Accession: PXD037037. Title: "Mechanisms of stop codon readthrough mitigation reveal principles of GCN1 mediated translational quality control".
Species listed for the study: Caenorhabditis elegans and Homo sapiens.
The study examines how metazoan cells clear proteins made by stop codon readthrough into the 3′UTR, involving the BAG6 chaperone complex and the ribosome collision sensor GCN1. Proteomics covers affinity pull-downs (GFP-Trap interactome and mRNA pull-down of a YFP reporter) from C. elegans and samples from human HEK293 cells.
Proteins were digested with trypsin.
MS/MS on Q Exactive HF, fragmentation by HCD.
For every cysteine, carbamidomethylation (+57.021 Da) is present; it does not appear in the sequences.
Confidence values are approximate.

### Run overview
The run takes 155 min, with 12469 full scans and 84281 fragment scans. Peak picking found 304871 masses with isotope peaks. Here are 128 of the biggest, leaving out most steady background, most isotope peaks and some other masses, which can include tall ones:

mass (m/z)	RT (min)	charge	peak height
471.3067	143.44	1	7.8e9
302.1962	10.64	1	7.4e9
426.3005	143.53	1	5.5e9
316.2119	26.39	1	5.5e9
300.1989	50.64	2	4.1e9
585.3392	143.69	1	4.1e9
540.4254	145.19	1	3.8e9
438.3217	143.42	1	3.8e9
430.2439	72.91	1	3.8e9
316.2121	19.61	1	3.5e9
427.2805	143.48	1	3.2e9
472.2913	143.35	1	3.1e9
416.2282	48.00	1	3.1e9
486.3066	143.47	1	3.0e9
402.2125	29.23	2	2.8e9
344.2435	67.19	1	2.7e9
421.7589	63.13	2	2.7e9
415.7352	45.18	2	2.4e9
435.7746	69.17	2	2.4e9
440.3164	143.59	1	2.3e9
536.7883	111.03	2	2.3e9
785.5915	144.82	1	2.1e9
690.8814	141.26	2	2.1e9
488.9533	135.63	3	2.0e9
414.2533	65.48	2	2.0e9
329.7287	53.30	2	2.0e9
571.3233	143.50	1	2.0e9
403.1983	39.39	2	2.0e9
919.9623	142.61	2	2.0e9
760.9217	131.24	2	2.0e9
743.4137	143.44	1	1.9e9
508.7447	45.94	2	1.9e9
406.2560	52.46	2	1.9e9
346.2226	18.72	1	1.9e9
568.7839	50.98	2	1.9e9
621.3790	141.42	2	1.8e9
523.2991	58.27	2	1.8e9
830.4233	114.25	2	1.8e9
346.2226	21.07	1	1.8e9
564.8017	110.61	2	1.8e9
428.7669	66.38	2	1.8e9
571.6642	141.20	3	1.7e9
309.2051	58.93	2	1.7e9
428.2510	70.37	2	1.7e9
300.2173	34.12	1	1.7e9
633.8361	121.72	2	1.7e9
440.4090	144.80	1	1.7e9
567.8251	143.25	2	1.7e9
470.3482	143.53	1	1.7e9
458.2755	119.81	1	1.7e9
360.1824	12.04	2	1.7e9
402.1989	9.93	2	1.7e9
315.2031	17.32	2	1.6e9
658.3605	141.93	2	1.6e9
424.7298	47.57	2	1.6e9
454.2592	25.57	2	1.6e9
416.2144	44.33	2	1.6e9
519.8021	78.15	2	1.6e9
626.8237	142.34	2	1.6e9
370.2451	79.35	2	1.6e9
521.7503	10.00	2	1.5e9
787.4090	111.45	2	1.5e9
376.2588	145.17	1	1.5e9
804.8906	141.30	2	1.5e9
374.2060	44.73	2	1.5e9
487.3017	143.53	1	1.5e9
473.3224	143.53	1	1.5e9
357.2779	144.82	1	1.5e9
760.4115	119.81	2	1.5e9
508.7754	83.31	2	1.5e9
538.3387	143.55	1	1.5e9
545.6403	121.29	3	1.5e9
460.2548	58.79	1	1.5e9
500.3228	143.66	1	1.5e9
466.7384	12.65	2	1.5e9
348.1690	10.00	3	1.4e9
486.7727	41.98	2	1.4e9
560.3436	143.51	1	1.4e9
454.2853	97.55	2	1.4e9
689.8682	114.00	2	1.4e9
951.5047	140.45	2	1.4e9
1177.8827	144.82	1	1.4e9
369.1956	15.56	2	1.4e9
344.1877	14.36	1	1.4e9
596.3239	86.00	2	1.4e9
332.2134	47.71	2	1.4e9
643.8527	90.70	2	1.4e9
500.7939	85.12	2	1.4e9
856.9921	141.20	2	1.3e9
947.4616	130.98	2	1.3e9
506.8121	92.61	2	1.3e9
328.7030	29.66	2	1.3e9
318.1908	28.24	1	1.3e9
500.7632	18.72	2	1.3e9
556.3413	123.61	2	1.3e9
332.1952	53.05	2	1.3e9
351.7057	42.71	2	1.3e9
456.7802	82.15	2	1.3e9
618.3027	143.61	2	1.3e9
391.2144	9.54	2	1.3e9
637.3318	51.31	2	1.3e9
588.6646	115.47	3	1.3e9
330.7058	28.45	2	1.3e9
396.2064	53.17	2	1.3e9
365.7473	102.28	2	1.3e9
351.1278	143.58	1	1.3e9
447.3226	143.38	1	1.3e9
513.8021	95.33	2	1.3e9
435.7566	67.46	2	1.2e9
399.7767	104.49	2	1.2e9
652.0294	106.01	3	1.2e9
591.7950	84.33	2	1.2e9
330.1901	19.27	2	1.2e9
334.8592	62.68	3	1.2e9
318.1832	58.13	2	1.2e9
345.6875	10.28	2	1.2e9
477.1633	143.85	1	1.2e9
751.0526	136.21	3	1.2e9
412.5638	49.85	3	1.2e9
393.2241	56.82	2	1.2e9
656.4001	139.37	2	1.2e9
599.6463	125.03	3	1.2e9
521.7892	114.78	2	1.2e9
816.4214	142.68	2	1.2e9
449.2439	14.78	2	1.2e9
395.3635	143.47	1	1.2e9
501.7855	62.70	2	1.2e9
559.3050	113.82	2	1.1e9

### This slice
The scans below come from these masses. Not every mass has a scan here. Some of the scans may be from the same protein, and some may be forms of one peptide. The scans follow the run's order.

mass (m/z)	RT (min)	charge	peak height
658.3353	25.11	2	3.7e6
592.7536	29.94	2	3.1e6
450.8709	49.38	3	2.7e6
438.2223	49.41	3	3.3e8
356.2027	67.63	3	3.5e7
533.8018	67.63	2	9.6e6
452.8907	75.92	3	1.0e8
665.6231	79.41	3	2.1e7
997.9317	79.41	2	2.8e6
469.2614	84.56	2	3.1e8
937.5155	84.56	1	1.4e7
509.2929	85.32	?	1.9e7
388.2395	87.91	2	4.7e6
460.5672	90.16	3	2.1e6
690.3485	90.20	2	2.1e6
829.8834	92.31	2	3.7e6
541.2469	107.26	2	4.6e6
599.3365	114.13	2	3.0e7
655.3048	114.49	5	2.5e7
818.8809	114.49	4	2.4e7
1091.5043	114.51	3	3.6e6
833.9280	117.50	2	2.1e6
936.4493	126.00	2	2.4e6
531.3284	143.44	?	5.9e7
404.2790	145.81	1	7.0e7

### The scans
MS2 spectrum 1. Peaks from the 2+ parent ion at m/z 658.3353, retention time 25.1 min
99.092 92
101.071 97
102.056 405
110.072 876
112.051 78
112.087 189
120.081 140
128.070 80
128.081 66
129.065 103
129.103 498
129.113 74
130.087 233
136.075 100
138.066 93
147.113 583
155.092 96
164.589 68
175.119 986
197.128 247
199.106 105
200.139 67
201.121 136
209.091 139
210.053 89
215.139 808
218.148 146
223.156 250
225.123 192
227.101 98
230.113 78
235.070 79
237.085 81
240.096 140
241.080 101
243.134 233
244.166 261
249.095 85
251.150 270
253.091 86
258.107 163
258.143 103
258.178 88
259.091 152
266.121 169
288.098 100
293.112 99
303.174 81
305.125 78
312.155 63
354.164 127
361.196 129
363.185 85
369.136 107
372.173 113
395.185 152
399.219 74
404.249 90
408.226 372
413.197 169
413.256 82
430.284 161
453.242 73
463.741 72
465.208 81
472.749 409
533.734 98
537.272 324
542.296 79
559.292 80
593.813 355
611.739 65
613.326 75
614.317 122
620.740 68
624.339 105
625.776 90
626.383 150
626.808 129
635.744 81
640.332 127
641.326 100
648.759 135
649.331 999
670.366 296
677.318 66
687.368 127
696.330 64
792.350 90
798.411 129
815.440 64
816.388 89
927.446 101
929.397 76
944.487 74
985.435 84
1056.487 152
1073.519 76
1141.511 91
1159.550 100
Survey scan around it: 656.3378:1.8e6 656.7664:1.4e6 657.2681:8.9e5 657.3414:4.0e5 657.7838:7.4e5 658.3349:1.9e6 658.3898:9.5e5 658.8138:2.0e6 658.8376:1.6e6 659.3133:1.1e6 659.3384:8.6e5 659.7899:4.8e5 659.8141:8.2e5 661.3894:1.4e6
Call: EIEEQGAEVRR
Reliability: 95%
Competing matches: nothing close
Annotated peaks: 649.331 p-H2O++, 175.119 y1, 215.139 a2, 472.749 y8++, 102.056 a1, 408.226 y7++, 593.813 y10++, 537.272 y9++, 670.366 y6-NH3, 243.134 b2, 225.123 b2-H2O, 112.087 immonium R-NH3, 258.107 internal EQ, 430.284 y3, 1056.487 y9-NH3, 259.091 internal EE, 240.096 internal EQ-H2O, 798.411 y7-NH3, 354.164 b3-H2O, 372.173 b3, 129.065 internal GA, 241.080 internal EE-H2O, 927.446 y8-NH3, 101.071 immonium Q, 985.435 b9, 413.256 y3-NH3, 542.296 y4-NH3, 230.113 internal EQ-CO, 1073.519 y9, 944.487 y8, 129.113 immonium R, 399.219 y7-H2O++, 463.741 y8-H2O++, 815.440 y7

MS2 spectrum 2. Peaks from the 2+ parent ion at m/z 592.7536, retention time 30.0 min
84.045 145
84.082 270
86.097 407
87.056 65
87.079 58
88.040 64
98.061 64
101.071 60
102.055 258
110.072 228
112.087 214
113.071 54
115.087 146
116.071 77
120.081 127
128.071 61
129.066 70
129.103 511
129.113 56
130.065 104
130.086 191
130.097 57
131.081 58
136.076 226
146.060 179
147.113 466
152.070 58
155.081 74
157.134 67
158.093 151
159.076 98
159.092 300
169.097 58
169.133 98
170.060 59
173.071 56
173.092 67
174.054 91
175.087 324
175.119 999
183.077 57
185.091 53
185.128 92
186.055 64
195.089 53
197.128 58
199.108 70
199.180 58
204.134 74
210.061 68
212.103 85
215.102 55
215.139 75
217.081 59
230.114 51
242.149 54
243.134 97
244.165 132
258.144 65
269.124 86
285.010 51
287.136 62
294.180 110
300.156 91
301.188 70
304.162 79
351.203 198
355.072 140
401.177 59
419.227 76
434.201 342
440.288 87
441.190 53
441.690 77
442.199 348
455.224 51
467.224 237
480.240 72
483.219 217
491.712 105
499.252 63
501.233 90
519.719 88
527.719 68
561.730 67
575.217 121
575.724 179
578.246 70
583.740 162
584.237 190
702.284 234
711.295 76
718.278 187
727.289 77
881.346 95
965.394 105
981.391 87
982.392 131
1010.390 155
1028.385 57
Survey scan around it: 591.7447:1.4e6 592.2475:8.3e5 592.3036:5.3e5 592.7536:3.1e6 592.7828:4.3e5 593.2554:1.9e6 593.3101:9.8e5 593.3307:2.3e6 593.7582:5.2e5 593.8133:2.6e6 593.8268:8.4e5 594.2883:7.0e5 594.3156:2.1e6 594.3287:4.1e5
Call: W[+15.9949]DREDYER
Reliability: 80%
Competing matches: nothing close
Annotated peaks: 175.119 y1, 434.201 y6++, 175.087 a1, 159.092 immonium W, 102.055 immonium E, 467.224 y3, 136.076 immonium Y, 112.087 immonium R-NH3, 584.237 p-NH3++, 718.278 b5, 583.740 p-H2O++, 1010.390 b7, 158.093 y1-NH3, 84.045 immonium E-H2O, 982.392 a7, 965.394 y7-NH3, 491.712 y7++, 881.346 b6, 304.162 y2, 711.295 y5, 88.040 immonium D, 287.136 y2-NH3, 401.177 internal DRE, 129.113 immonium R

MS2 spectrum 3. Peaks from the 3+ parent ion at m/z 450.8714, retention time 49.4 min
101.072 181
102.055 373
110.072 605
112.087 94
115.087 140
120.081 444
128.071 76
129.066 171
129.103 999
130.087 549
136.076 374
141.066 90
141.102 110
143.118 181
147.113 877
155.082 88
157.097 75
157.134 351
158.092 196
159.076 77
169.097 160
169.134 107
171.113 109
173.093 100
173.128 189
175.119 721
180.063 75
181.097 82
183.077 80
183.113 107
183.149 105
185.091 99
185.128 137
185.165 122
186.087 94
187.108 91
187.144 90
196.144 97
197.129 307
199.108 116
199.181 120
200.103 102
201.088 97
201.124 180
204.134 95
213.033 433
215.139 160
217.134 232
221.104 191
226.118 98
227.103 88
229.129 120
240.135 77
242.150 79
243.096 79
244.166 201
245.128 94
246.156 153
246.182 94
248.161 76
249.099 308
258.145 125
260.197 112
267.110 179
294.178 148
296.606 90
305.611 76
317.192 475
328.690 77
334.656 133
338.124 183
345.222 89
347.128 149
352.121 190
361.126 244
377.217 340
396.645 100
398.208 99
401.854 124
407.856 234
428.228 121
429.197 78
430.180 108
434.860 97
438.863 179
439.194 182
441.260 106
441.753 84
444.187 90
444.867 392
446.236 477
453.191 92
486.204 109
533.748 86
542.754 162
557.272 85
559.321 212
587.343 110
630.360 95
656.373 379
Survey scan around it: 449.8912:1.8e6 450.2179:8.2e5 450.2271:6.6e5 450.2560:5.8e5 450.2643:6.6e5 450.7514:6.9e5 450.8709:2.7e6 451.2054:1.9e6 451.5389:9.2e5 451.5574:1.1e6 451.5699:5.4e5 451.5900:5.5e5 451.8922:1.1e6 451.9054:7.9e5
Call: EHLSSEALEAAR plus a calcium ion in place of two protons (+37.947 Da), site not determined
Reliability: 90%
Competing matches: nothing close
Annotated peaks: 175.119 y1, 110.072 immonium H, 446.236 y4, 317.192 y3, 444.867 p-H2O+++, 102.055 a1, 249.099 b2-H2O, 361.126 b6++, 407.856 y11+++, 559.321 y5, 158.092 y1-NH3, 352.121 b6-H2O++, 267.110 b2, 542.754 y10++, 246.156 y2, 428.228 y4-H2O, 229.129 y2-NH3, 486.204 y9++, 396.645 b7++, 630.360 y6, 112.087 immonium R-NH3, 453.191 b8++, 444.187 b8-H2O++, 533.748 y10-H2O++

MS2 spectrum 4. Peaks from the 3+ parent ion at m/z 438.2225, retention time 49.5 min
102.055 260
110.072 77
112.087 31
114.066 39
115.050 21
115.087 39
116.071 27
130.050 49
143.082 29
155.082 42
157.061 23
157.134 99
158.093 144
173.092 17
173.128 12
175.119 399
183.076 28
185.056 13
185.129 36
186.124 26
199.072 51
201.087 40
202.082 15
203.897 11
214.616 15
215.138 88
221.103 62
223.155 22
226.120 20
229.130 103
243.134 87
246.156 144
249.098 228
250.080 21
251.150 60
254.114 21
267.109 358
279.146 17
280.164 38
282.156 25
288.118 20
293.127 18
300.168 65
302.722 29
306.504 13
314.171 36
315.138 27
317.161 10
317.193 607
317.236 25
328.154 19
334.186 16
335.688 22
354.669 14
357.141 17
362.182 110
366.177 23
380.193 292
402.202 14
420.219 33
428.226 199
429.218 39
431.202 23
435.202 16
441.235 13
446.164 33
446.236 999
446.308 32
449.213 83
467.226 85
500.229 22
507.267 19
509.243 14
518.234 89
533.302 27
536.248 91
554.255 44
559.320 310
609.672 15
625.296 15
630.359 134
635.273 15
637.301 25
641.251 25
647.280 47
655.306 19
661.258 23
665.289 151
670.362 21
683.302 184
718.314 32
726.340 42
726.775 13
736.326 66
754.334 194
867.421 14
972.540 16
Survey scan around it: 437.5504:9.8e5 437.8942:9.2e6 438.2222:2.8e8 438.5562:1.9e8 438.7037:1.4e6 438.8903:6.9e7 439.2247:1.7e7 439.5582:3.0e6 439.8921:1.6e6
Against scan 3, the neutral mass is about 37.95 Da lighter. Recurring here: that scan's b2, y1, y2, y3, y4, y5 and y6.
Call: EHLSSEALEAAR
Reliability: 99%
Competing matches: nothing close
Annotated peaks: 446.236 y4, 317.193 y3, 175.119 y1, 267.109 b2, 559.320 y5, 380.193 b3, 102.055 a1, 249.098 b2-H2O, 428.226 y4-H2O, 754.334 b7, 683.302 b6, 665.289 b6-H2O, 246.156 y2, 158.093 y1-NH3, 630.359 y6, 362.182 b3-H2O, 229.130 y2-NH3, 157.134 internal AL-CO, 536.248 b5-H2O, 215.138 internal LE-CO, 243.134 internal LE, 467.226 b4, 449.213 b4-H2O, 110.072 immonium H, 736.326 b7-H2O, 300.168 y3-NH3, 251.150 internal HL, 554.255 b5, 726.340 a7, 201.087 internal EA, 115.087 internal AA-CO, 280.164 y5++, 185.129 internal AL, 314.171 internal EAL, 112.087 immonium R-NH3, 143.082 internal AA, 183.076 internal EA-H2O, 223.155 internal HL-CO, 288.118 internal SEA, 655.306 a6, 173.092 internal EA-CO, 214.616 y4-H2O++, 867.421 b8

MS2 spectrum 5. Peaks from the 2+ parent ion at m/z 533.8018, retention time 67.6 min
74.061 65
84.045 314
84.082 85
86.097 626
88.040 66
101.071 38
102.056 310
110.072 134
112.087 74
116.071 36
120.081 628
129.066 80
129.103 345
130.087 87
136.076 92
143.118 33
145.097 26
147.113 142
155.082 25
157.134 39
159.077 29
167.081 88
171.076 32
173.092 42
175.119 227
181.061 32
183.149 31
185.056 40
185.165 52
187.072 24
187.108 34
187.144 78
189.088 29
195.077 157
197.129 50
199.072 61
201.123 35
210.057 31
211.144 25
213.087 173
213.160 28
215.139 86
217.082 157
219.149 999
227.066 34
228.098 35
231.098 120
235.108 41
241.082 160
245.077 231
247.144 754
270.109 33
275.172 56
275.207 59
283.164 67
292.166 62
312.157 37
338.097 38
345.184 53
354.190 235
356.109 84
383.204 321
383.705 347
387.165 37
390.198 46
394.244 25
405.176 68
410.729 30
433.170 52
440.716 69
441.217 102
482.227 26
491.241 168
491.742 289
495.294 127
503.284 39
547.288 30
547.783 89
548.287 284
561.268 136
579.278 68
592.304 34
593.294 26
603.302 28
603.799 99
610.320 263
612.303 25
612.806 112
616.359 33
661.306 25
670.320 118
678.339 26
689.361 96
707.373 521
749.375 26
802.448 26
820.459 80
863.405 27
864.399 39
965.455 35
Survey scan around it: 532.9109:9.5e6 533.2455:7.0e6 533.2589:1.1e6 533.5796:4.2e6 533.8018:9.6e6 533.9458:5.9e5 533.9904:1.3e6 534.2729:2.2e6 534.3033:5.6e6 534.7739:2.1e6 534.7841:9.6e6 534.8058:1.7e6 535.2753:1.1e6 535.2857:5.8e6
Call: FVLPN[+0.9840]GYKK
Reliability: 99%
Competing matches: nothing close
Annotated peaks: 219.149 a2, 247.144 b2, 120.081 immonium F, 86.097 immonium L/I, 707.373 y6, 129.103 y1-H2O, 610.320 y5, 354.190 y6++, 147.113 y1, 561.268 internal PN[+0.9840]GYK, 495.294 y4, 136.076 immonium Y, 130.087 y1-NH3, 84.082 immonium K-NH3, 820.459 y7, 275.207 y2, 433.170 internal PN[+0.9840]GY, 270.109 internal PN[+0.9840]G, 410.729 y7++, 593.294 y5-NH3, 612.303 b6-NH3

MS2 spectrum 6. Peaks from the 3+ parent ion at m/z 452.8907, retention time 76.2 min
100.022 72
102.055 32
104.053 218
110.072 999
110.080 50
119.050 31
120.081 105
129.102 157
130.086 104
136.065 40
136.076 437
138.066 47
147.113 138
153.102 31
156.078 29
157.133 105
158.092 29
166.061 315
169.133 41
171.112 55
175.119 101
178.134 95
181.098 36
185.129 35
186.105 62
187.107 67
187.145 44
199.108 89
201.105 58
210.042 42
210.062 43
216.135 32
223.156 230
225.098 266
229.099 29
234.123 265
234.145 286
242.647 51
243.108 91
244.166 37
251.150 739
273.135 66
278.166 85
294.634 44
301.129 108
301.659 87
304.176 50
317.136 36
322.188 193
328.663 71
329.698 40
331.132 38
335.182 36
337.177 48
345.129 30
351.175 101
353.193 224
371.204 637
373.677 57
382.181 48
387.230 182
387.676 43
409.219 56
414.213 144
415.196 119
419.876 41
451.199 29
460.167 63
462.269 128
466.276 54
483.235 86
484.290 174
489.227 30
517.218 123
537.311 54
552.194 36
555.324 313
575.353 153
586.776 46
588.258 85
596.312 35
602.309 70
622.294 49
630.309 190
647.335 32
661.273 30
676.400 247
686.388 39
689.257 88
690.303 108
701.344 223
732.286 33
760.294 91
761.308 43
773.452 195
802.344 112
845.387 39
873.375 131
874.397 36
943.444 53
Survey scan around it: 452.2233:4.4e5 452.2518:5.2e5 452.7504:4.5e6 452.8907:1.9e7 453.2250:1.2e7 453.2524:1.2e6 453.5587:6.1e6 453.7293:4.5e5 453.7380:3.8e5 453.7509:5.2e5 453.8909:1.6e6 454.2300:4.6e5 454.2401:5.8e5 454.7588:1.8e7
Call: DLDMLLMQSYK
Reliability: 65%
Competing matches: nothing close
Annotated peaks: 136.076 immonium Y, 701.344 b6, 104.053 immonium M, 129.102 y1-H2O, 147.113 y1, 130.086 y1-NH3, 199.108 y3++, 588.258 b5, 328.663 y5++, 943.444 b8-NH3
Likely interfering peptide: MPTISSIR, 2+, precursor 452.75. Ions: 175.119 y1, 229.099 b2, 462.269 y4, 575.353 y5, 676.400 y6, 773.452 y7

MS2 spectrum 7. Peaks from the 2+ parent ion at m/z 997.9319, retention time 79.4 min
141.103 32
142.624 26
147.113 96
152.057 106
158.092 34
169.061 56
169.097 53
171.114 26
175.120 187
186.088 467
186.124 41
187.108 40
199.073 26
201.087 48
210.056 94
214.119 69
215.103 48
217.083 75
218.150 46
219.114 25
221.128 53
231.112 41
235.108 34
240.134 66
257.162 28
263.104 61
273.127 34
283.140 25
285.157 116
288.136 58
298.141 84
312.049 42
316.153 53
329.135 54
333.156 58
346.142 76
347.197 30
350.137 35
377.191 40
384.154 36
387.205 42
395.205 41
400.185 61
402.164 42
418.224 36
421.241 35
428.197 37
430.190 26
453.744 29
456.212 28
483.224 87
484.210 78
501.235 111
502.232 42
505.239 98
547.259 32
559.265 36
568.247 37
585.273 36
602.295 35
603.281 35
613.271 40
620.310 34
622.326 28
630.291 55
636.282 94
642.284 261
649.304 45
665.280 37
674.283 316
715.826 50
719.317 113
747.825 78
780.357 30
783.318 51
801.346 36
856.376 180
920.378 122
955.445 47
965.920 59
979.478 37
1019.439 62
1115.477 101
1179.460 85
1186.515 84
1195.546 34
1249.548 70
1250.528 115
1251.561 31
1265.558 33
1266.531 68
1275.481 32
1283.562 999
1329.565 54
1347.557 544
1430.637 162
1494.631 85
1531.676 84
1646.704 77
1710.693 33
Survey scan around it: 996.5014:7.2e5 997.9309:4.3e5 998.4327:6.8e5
Call: ANVDTFPACVHM[+15.9949]MSNER
Reliability: 95%
Competing matches: ANVDTFPACVHMM[+15.9949]SNER (confidence 5%)
Same sequence; the site is what is uncertain.
Annotated peaks (first sequence): 1283.562 y11-CH4SO, 1347.557 y11, 186.088 b2, 674.283 y11++, 642.284 y11-CH4SO++, 175.120 y1, 856.376 y7-CH4SO, 1430.637 y12-CH4SO, 920.378 y7, 285.157 b3, 1250.528 y10, 719.317 y6-CH4SO, 501.235 b5, 1115.477 y9-CH4SO, 505.239 y4, 636.282 y5, 483.224 b5-H2O, 1494.631 y12, 1179.460 y9, 1186.515 y10-CH4SO, 1531.676 y13-CH4SO, 298.141 internal VDT-H2O, 484.210 b5-NH3, 747.825 y12++, 1646.704 y14-CH4SO, 1019.439 y8, 400.185 b4, 169.061 b2-NH3, 630.291 b6-H2O, 1329.565 y11-H2O, 316.153 internal VDT, 783.318 y6, 715.826 y12-CH4SO++, 955.445 y8-CH4SO, 665.280 y11-H2O++, 428.197 internal PACV, 158.092 a2, 1710.693 y14, 257.162 a3

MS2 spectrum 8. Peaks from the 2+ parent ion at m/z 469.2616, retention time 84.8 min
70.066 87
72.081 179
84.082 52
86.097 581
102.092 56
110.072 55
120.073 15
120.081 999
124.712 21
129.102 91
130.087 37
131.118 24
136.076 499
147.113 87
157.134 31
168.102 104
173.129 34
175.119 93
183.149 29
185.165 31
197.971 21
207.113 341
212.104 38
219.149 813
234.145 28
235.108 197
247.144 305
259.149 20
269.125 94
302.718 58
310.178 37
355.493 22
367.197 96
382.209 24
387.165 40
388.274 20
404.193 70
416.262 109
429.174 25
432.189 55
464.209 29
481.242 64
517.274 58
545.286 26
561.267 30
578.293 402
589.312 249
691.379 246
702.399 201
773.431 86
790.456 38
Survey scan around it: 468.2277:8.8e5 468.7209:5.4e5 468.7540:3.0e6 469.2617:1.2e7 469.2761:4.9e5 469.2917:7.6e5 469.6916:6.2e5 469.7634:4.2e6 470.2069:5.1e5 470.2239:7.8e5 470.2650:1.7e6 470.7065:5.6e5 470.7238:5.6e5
Relative to scan 5, this peptide measures about 129.08 Da lighter. Shared peaks include that scan's b2 and y1. Moved by the same mass: scan 5's y5 to 481.242 (y4 here), y6 to 578.293 (y5 here), y7 to 691.379 (y6 here).
Call: FVLPNGYK
Reliability: 99%
Competing matches: nothing close
Annotated peaks: 120.081 immonium F, 219.149 a2, 86.097 immonium L/I, 136.076 immonium Y, 578.293 y5, 247.144 b2, 691.379 y6, 72.081 immonium V, 367.197 y3, 269.125 internal PNG, 129.102 y1-H2O, 70.066 immonium P, 147.113 y1, 773.431 y7-NH3, 481.242 y4, 432.189 internal PNGY, 84.082 immonium K-NH3, 790.456 y7, 212.104 internal PN, 310.178 y2, 130.087 y1-NH3, 561.267 y5-NH3, 464.209 y4-NH3, 382.209 internal LPNG

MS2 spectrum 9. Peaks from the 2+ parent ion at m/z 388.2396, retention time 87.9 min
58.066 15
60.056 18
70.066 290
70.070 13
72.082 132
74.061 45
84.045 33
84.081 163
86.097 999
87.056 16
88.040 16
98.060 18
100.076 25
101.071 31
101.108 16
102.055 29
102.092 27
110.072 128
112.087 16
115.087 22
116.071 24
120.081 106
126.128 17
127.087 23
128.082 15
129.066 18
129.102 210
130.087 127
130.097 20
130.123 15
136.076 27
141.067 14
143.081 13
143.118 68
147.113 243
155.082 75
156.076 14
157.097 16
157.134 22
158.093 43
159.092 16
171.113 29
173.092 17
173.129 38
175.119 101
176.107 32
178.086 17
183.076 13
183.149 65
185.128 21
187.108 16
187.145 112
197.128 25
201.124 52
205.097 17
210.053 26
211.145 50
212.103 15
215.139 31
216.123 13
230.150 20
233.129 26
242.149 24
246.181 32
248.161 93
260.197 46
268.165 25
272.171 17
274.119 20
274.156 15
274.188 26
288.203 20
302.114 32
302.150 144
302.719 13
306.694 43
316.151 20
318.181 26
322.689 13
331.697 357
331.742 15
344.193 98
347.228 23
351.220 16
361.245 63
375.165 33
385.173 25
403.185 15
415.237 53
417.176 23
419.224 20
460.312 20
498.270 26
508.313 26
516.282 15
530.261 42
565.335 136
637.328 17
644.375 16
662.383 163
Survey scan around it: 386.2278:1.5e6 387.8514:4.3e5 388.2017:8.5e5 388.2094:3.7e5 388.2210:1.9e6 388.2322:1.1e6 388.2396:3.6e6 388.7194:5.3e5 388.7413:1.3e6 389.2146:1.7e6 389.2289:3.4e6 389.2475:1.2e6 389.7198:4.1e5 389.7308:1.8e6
Call: LPGFLTK
Reliability: 99%
Competing matches: nothing close
Annotated peaks: 86.097 immonium L/I, 331.697 y6++, 70.066 immonium P, 147.113 y1, 129.102 y1-H2O, 662.383 y6, 84.081 immonium K-NH3, 302.150 internal PGF, 565.335 y5, 130.087 y1-NH3, 187.145 internal LT-CO, 120.081 immonium F, 248.161 y2, 155.082 internal PG, 183.149 a2, 361.245 y3, 415.237 b4, 211.145 b2, 74.061 immonium T, 215.139 internal LT, 318.181 internal GFL, 508.313 y4, 197.128 internal LT-H2O, 268.165 b3, 127.087 internal PG-CO, 230.150 y2-H2O, 205.097 internal GF, 101.108 immonium K, 644.375 y6-H2O, 516.282 internal PGFLT, 322.689 y6-H2O++

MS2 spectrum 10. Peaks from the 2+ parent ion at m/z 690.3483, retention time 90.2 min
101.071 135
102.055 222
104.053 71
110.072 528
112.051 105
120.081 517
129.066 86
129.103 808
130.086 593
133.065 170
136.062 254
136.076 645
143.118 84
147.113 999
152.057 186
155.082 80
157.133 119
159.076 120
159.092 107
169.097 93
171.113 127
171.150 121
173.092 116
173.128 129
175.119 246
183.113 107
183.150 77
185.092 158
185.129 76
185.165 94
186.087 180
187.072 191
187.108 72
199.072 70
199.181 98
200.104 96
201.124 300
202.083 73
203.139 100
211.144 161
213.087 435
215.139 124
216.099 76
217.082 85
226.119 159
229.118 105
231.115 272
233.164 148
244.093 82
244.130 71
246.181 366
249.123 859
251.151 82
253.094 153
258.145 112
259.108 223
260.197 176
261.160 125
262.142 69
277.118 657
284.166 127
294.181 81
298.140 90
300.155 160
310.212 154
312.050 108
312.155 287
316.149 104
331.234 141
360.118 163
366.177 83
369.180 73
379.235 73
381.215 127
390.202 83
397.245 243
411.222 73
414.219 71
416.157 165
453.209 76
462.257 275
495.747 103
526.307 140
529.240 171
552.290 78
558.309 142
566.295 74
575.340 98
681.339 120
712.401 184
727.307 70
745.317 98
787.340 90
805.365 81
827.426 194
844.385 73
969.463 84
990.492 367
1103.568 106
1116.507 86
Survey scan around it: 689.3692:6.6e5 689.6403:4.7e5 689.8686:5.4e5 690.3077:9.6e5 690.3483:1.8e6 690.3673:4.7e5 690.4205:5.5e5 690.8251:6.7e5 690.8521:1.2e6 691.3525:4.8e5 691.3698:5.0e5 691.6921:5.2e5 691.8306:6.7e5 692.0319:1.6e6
Call: EFIYDHISEVK
Reliability: 99%
Competing matches: nothing close
Annotated peaks: 147.113 y1, 249.123 a2, 129.103 y1-H2O, 277.118 b2, 136.076 immonium Y, 130.086 y1-NH3, 110.072 immonium H, 120.081 immonium F, 990.492 y8, 246.181 y2, 201.124 internal IS, 462.257 y4, 259.108 b2-H2O, 102.055 a1, 827.426 y7, 712.401 y6, 529.240 internal IYDH, 416.157 internal YDH, 253.094 internal DH, 233.164 internal FI-CO, 558.309 y5-NH3, 173.128 internal IS-CO, 261.160 internal FI, 681.339 p-H2O++, 183.113 internal IS-H2O, 1103.568 y9, 229.118 internal EV, 316.149 internal SEV, 495.747 y8++, 575.340 y5, 298.140 internal SEV-H2O, 787.340 b6-H2O, 1116.507 b9-H2O, 217.082 internal SE, 366.177 internal DHI, 390.202 b3, 251.151 internal HI, 552.290 y9++, 453.209 internal DHIS, 414.219 y7++, 199.072 internal SE-H2O

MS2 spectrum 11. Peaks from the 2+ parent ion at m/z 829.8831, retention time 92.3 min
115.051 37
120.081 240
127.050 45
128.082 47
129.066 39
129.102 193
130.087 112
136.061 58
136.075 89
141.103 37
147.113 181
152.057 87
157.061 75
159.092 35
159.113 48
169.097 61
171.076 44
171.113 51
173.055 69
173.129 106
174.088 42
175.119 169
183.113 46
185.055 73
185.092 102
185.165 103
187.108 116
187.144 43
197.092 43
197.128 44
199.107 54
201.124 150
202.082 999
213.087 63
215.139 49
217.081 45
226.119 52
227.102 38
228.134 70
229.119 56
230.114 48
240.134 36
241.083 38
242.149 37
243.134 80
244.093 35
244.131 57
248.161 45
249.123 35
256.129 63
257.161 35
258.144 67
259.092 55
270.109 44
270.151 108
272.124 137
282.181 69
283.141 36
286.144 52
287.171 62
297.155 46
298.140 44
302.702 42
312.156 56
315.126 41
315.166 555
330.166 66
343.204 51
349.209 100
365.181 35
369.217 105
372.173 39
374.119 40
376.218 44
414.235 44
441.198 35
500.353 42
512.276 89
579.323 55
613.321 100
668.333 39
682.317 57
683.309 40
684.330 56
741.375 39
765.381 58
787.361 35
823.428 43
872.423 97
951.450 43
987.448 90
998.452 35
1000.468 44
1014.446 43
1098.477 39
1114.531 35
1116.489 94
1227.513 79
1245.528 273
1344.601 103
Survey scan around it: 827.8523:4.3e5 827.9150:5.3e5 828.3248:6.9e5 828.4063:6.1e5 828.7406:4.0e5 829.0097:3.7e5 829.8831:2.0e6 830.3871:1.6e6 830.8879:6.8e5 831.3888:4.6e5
Call: SNLVEEDMQTYTTK
Reliability: 99%
Competing matches: nothing close
Annotated peaks: 202.082 b2, 315.166 b3, 1245.528 y10, 129.102 y1-H2O, 147.113 y1, 201.124 internal VE-CO, 130.087 y1-NH3, 1344.601 y11, 349.209 y3, 613.321 y5, 872.423 y7, 1116.489 y9, 987.448 y8, 136.075 immonium Y, 512.276 y4, 1227.513 y10-H2O, 185.055 b2-NH3, 228.134 internal NL, 287.171 a3, 229.119 internal VE, 259.092 internal EE, 230.114 internal QT, 297.155 b3-H2O, 248.161 y2, 414.235 b4, 298.140 b3-NH3, 174.088 a2, 374.119 internal EED, 741.375 y6, 1098.477 y9-H2O, 241.083 internal EE-H2O

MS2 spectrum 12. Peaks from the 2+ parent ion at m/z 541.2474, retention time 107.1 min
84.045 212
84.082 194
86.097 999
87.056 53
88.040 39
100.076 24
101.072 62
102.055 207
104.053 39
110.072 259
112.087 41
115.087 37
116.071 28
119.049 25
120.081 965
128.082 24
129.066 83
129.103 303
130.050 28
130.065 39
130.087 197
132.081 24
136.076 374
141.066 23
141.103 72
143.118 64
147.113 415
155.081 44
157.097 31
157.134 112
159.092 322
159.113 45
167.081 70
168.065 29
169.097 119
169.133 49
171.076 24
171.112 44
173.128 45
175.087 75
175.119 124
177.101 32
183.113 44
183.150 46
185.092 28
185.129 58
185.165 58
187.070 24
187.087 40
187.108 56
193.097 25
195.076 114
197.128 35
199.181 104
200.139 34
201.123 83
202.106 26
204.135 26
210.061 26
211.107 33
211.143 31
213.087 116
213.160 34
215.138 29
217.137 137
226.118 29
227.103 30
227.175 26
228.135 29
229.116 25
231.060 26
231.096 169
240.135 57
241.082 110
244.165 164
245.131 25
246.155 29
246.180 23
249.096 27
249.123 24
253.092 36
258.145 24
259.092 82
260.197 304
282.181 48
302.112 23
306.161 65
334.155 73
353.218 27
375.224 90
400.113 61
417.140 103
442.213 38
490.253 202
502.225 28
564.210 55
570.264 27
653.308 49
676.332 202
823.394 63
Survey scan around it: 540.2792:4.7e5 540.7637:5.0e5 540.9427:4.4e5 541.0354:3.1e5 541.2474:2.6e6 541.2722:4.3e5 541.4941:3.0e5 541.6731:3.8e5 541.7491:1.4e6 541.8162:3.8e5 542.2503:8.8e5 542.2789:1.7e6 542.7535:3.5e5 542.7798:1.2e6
Call: EEFWDDIK
Reliability: 99%
Competing matches: nothing close
Annotated peaks: 86.097 immonium L/I, 120.081 immonium F, 147.113 y1, 159.092 immonium W, 260.197 y2, 129.103 y1-H2O, 84.045 immonium E-H2O, 102.055 a1, 676.332 y5, 490.253 y4, 130.087 y1-NH3, 84.082 immonium K-NH3, 231.096 a2, 241.082 b2-H2O, 417.140 internal WDD, 375.224 y3, 201.123 internal DI-CO, 259.092 b2, 334.155 internal FW, 306.161 internal FW-CO, 823.394 y6, 564.210 internal FWDD, 88.040 immonium D, 231.060 internal DD, 229.116 internal DI, 302.112 internal WD

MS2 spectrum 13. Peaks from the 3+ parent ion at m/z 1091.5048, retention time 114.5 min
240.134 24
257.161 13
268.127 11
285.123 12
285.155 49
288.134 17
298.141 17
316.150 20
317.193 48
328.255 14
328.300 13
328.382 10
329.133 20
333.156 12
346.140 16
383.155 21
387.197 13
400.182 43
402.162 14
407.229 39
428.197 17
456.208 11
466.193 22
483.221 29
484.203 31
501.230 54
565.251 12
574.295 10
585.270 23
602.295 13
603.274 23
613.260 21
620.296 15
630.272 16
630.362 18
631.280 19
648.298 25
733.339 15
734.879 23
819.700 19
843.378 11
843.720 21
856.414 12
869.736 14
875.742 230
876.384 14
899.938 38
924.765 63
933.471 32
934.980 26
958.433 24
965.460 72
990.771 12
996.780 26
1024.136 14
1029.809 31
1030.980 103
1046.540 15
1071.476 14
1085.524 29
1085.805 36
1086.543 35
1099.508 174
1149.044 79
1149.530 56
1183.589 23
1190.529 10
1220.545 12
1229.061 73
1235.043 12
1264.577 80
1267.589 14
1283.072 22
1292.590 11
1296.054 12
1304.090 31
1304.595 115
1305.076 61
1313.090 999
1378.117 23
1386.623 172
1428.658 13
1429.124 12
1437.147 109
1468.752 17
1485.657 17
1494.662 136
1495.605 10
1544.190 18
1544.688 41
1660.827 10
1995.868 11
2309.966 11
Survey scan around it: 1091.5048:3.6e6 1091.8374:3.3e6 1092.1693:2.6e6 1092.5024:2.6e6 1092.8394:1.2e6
Compared with scan 7, the neutral mass is about 1277.64 Da heavier. Shared peaks include that scan's b3, b4 and b5. Moved by the same mass, divided by the ion's charge: scan 7's y11++ to 1313.090 (y23++ here), y12++ to 1386.623 (y24++ here).
Call: ANVDTFPACVHMMSNEREHLSSEALEAAR
Reliability: 99%
Competing matches: nothing close
Annotated peaks: 1313.090 y23++, 1099.508 y19++, 1386.623 y24++, 1494.662 y26++, 1304.595 y23-NH3++, 1437.147 y25++, 1030.980 y18++, 1264.577 y22++, 1149.044 y20++, 1229.061 y21++, 965.460 y17++, 501.230 b5, 285.155 b3, 317.193 y3, 400.182 b4, 1544.688 y27++ isotope, 899.938 y16++, 933.471 y9, 1029.809 y27+++, 1304.090 y23-H2O++, 484.203 b5-NH3, 483.221 b5-H2O, 996.780 y26+++, 648.298 b6, 1183.589 y11, 734.879 y13++, 1378.117 y24-NH3++, 383.155 b4-NH3, 316.150 internal VDT, 631.280 b6-NH3, 630.362 y6, 1544.190 y27++, 298.141 internal VDT-H2O, 1468.752 y13, 1485.657 y26-H2O++, 428.197 internal PACV, 1046.540 y10, 1428.658 y25-NH3++, 257.161 a3, 1220.545 y21-NH3++, 565.251 internal PACVH, 856.414 y15++, 268.127 b3-NH3

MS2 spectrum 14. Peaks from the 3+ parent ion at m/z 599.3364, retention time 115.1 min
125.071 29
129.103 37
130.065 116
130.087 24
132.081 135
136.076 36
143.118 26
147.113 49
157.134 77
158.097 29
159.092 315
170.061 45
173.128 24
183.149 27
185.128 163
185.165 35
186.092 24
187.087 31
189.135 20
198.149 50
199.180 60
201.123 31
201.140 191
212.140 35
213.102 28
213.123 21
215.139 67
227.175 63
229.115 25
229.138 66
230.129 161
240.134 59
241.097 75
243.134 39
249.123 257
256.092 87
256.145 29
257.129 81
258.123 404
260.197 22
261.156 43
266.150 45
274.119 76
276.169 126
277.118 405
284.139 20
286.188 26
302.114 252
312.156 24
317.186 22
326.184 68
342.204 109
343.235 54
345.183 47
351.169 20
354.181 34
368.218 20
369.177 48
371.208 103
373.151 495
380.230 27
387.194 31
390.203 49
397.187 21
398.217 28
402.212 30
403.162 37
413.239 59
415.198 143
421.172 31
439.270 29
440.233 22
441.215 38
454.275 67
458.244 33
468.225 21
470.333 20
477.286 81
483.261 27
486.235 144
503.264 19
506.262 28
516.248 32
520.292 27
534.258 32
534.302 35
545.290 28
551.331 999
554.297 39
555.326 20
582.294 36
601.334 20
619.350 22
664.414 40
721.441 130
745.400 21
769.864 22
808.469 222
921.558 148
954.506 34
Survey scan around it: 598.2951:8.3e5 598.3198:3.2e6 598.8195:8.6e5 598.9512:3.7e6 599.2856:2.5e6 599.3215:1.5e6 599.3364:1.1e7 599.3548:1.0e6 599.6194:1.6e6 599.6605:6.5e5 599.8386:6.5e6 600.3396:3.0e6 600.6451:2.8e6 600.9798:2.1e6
Call: no reliable match

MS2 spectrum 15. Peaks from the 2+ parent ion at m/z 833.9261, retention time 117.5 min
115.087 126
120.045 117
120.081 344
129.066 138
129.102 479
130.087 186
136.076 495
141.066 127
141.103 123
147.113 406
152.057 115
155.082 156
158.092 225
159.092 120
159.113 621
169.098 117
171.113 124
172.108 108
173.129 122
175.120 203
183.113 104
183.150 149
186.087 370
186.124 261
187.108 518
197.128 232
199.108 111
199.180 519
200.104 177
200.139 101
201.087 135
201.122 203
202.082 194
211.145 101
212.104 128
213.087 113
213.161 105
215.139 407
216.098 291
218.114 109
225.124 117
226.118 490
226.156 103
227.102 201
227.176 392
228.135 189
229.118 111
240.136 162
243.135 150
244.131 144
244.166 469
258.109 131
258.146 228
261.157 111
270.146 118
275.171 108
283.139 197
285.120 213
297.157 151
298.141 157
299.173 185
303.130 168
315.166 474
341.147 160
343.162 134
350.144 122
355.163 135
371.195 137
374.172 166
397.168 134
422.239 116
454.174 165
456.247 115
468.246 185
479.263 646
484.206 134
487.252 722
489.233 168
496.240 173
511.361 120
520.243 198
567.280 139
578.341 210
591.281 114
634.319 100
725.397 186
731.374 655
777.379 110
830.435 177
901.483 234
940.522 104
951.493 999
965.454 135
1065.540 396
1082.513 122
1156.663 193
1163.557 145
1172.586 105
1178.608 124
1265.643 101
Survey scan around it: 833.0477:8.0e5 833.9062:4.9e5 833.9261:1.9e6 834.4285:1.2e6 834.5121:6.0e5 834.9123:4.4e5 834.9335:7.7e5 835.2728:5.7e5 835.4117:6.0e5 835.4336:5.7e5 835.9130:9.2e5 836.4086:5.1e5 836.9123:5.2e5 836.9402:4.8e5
Call: SVTNSLNPEFVGFQK
Reliability: 99%
Competing matches: nothing close
Annotated peaks: 951.493 y8, 479.263 y4, 159.113 a2, 187.108 b2, 129.102 y1-H2O, 315.166 internal VTN, 147.113 y1, 1065.540 y9, 120.081 immonium F, 258.146 y2-NH3, 285.120 internal TNS-H2O, 130.087 y1-NH3, 725.397 y6, 303.130 internal TNS, 489.233 b5, 374.172 internal PEF, 341.147 internal NPE, 297.157 internal VTN-H2O, 1178.608 y10, 270.146 b3-H2O, 169.098 b2-H2O, 422.239 y3, 275.171 y2, 1265.643 y11

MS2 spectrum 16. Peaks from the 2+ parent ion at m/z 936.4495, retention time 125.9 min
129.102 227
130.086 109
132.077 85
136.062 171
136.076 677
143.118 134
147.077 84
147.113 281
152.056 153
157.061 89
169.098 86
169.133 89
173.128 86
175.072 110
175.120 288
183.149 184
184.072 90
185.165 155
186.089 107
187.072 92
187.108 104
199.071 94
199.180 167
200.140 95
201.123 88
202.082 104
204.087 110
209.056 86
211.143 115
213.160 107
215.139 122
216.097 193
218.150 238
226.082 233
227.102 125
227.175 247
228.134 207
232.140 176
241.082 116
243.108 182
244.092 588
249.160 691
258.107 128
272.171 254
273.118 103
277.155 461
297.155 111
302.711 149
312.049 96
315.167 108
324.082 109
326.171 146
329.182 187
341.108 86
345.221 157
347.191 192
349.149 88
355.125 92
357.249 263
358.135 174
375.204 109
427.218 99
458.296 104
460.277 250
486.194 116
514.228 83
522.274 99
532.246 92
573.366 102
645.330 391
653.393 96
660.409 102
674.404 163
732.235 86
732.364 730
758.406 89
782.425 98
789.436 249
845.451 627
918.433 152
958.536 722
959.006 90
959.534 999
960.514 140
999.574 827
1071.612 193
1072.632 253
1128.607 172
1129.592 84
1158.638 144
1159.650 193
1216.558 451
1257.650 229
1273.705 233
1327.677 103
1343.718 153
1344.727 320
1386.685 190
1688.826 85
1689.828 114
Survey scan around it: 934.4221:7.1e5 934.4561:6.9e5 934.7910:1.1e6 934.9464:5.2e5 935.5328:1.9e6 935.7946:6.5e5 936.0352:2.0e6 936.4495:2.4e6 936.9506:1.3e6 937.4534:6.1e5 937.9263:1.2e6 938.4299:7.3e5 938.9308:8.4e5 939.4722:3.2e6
Call: NENQEEEPIDTLLEAK
Reliability: 99%
Competing matches: nothing close
Annotated peaks: 999.574 y9, 244.092 b2, 147.113 y1, 460.277 y4, 789.436 y7, 218.150 y2, 226.082 b2-H2O, 1257.650 y11, 129.102 y1-H2O, 216.097 a2, 347.191 y3, 1386.685 y12, 329.182 y3-H2O, 358.135 b3, 1128.607 y10, 674.404 y6, 326.171 internal PID, 486.194 b4, 130.086 y1-NH3, 573.366 y5, 427.218 internal PIDT, 200.140 y2-H2O, 201.123 y2-NH3, 341.108 b3-NH3

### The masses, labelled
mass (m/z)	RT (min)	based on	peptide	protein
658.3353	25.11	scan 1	EIEEQGAEVRR	pars-1
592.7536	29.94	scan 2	W[+15.9949]DREDYER (uncertain)	rpl-10L, if the peptide is right
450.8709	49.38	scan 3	EHLSSEALEAAR and a calcium ion in place of two protons (+37.947 Da), position not fixed by the fragments	rpl-10L
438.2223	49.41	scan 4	EHLSSEALEAAR	rpl-10L
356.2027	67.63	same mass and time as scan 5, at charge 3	FVLPN[+0.9840]GYKK	rpl-32
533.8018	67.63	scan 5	FVLPN[+0.9840]GYKK	rpl-32
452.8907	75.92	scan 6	DLDMLLMQSYK (uncertain)	rpl-32, if the peptide is right
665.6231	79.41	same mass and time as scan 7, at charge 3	ANVDTFPACVHM[+15.9949]MSNER (site uncertain)	rpl-10L
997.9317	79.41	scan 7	ANVDTFPACVHM[+15.9949]MSNER (site uncertain)	rpl-10L
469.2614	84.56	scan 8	FVLPNGYK	rpl-32
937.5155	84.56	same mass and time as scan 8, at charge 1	FVLPNGYK	rpl-32
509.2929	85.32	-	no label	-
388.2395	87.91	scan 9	LPGFLTK	acbp-5
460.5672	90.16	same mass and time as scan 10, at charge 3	EFIYDHISEVK	haao-1
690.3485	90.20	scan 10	EFIYDHISEVK	haao-1
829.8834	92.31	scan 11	SNLVEEDMQTYTTK	dnj-23
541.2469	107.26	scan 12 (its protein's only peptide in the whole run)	EEFWDDIK	CHCH domain-containing protein (Q19342) (rests on one peptide)
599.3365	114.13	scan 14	no label	-
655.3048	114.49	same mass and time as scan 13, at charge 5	ANVDTFPACVHMMSNEREHLSSEALEAAR	rpl-10L
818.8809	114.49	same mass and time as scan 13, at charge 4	ANVDTFPACVHMMSNEREHLSSEALEAAR	rpl-10L
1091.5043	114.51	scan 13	ANVDTFPACVHMMSNEREHLSSEALEAAR	rpl-10L
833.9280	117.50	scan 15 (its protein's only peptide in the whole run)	SVTNSLNPEFVGFQK	C05C10.2 (rests on one peptide)
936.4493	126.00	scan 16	NENQEEEPIDTLLEAK	acbp-5
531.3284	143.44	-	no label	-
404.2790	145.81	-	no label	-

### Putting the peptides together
- Scans 3, 4, 7 and 13: 3 peptides of Large ribosomal subunit protein uL16 (rpl-10L, Q09533). These scans cover residues 41-69 of its 214 residues. Scan 2 may belong here too.
- Scans 5 and 8: 2 peptides of 60S ribosomal protein L32 (rpl-32, Q22716). These scans cover residues 67-75 of its 134 residues. Scan 6 may belong here too.
- Scans 9 and 16: 2 peptides of Acyl-CoA-binding domain-containing protein 6 (acbp-5, Q9XVJ0). These scans cover residues 16-31 and 39-45 of its 274 residues.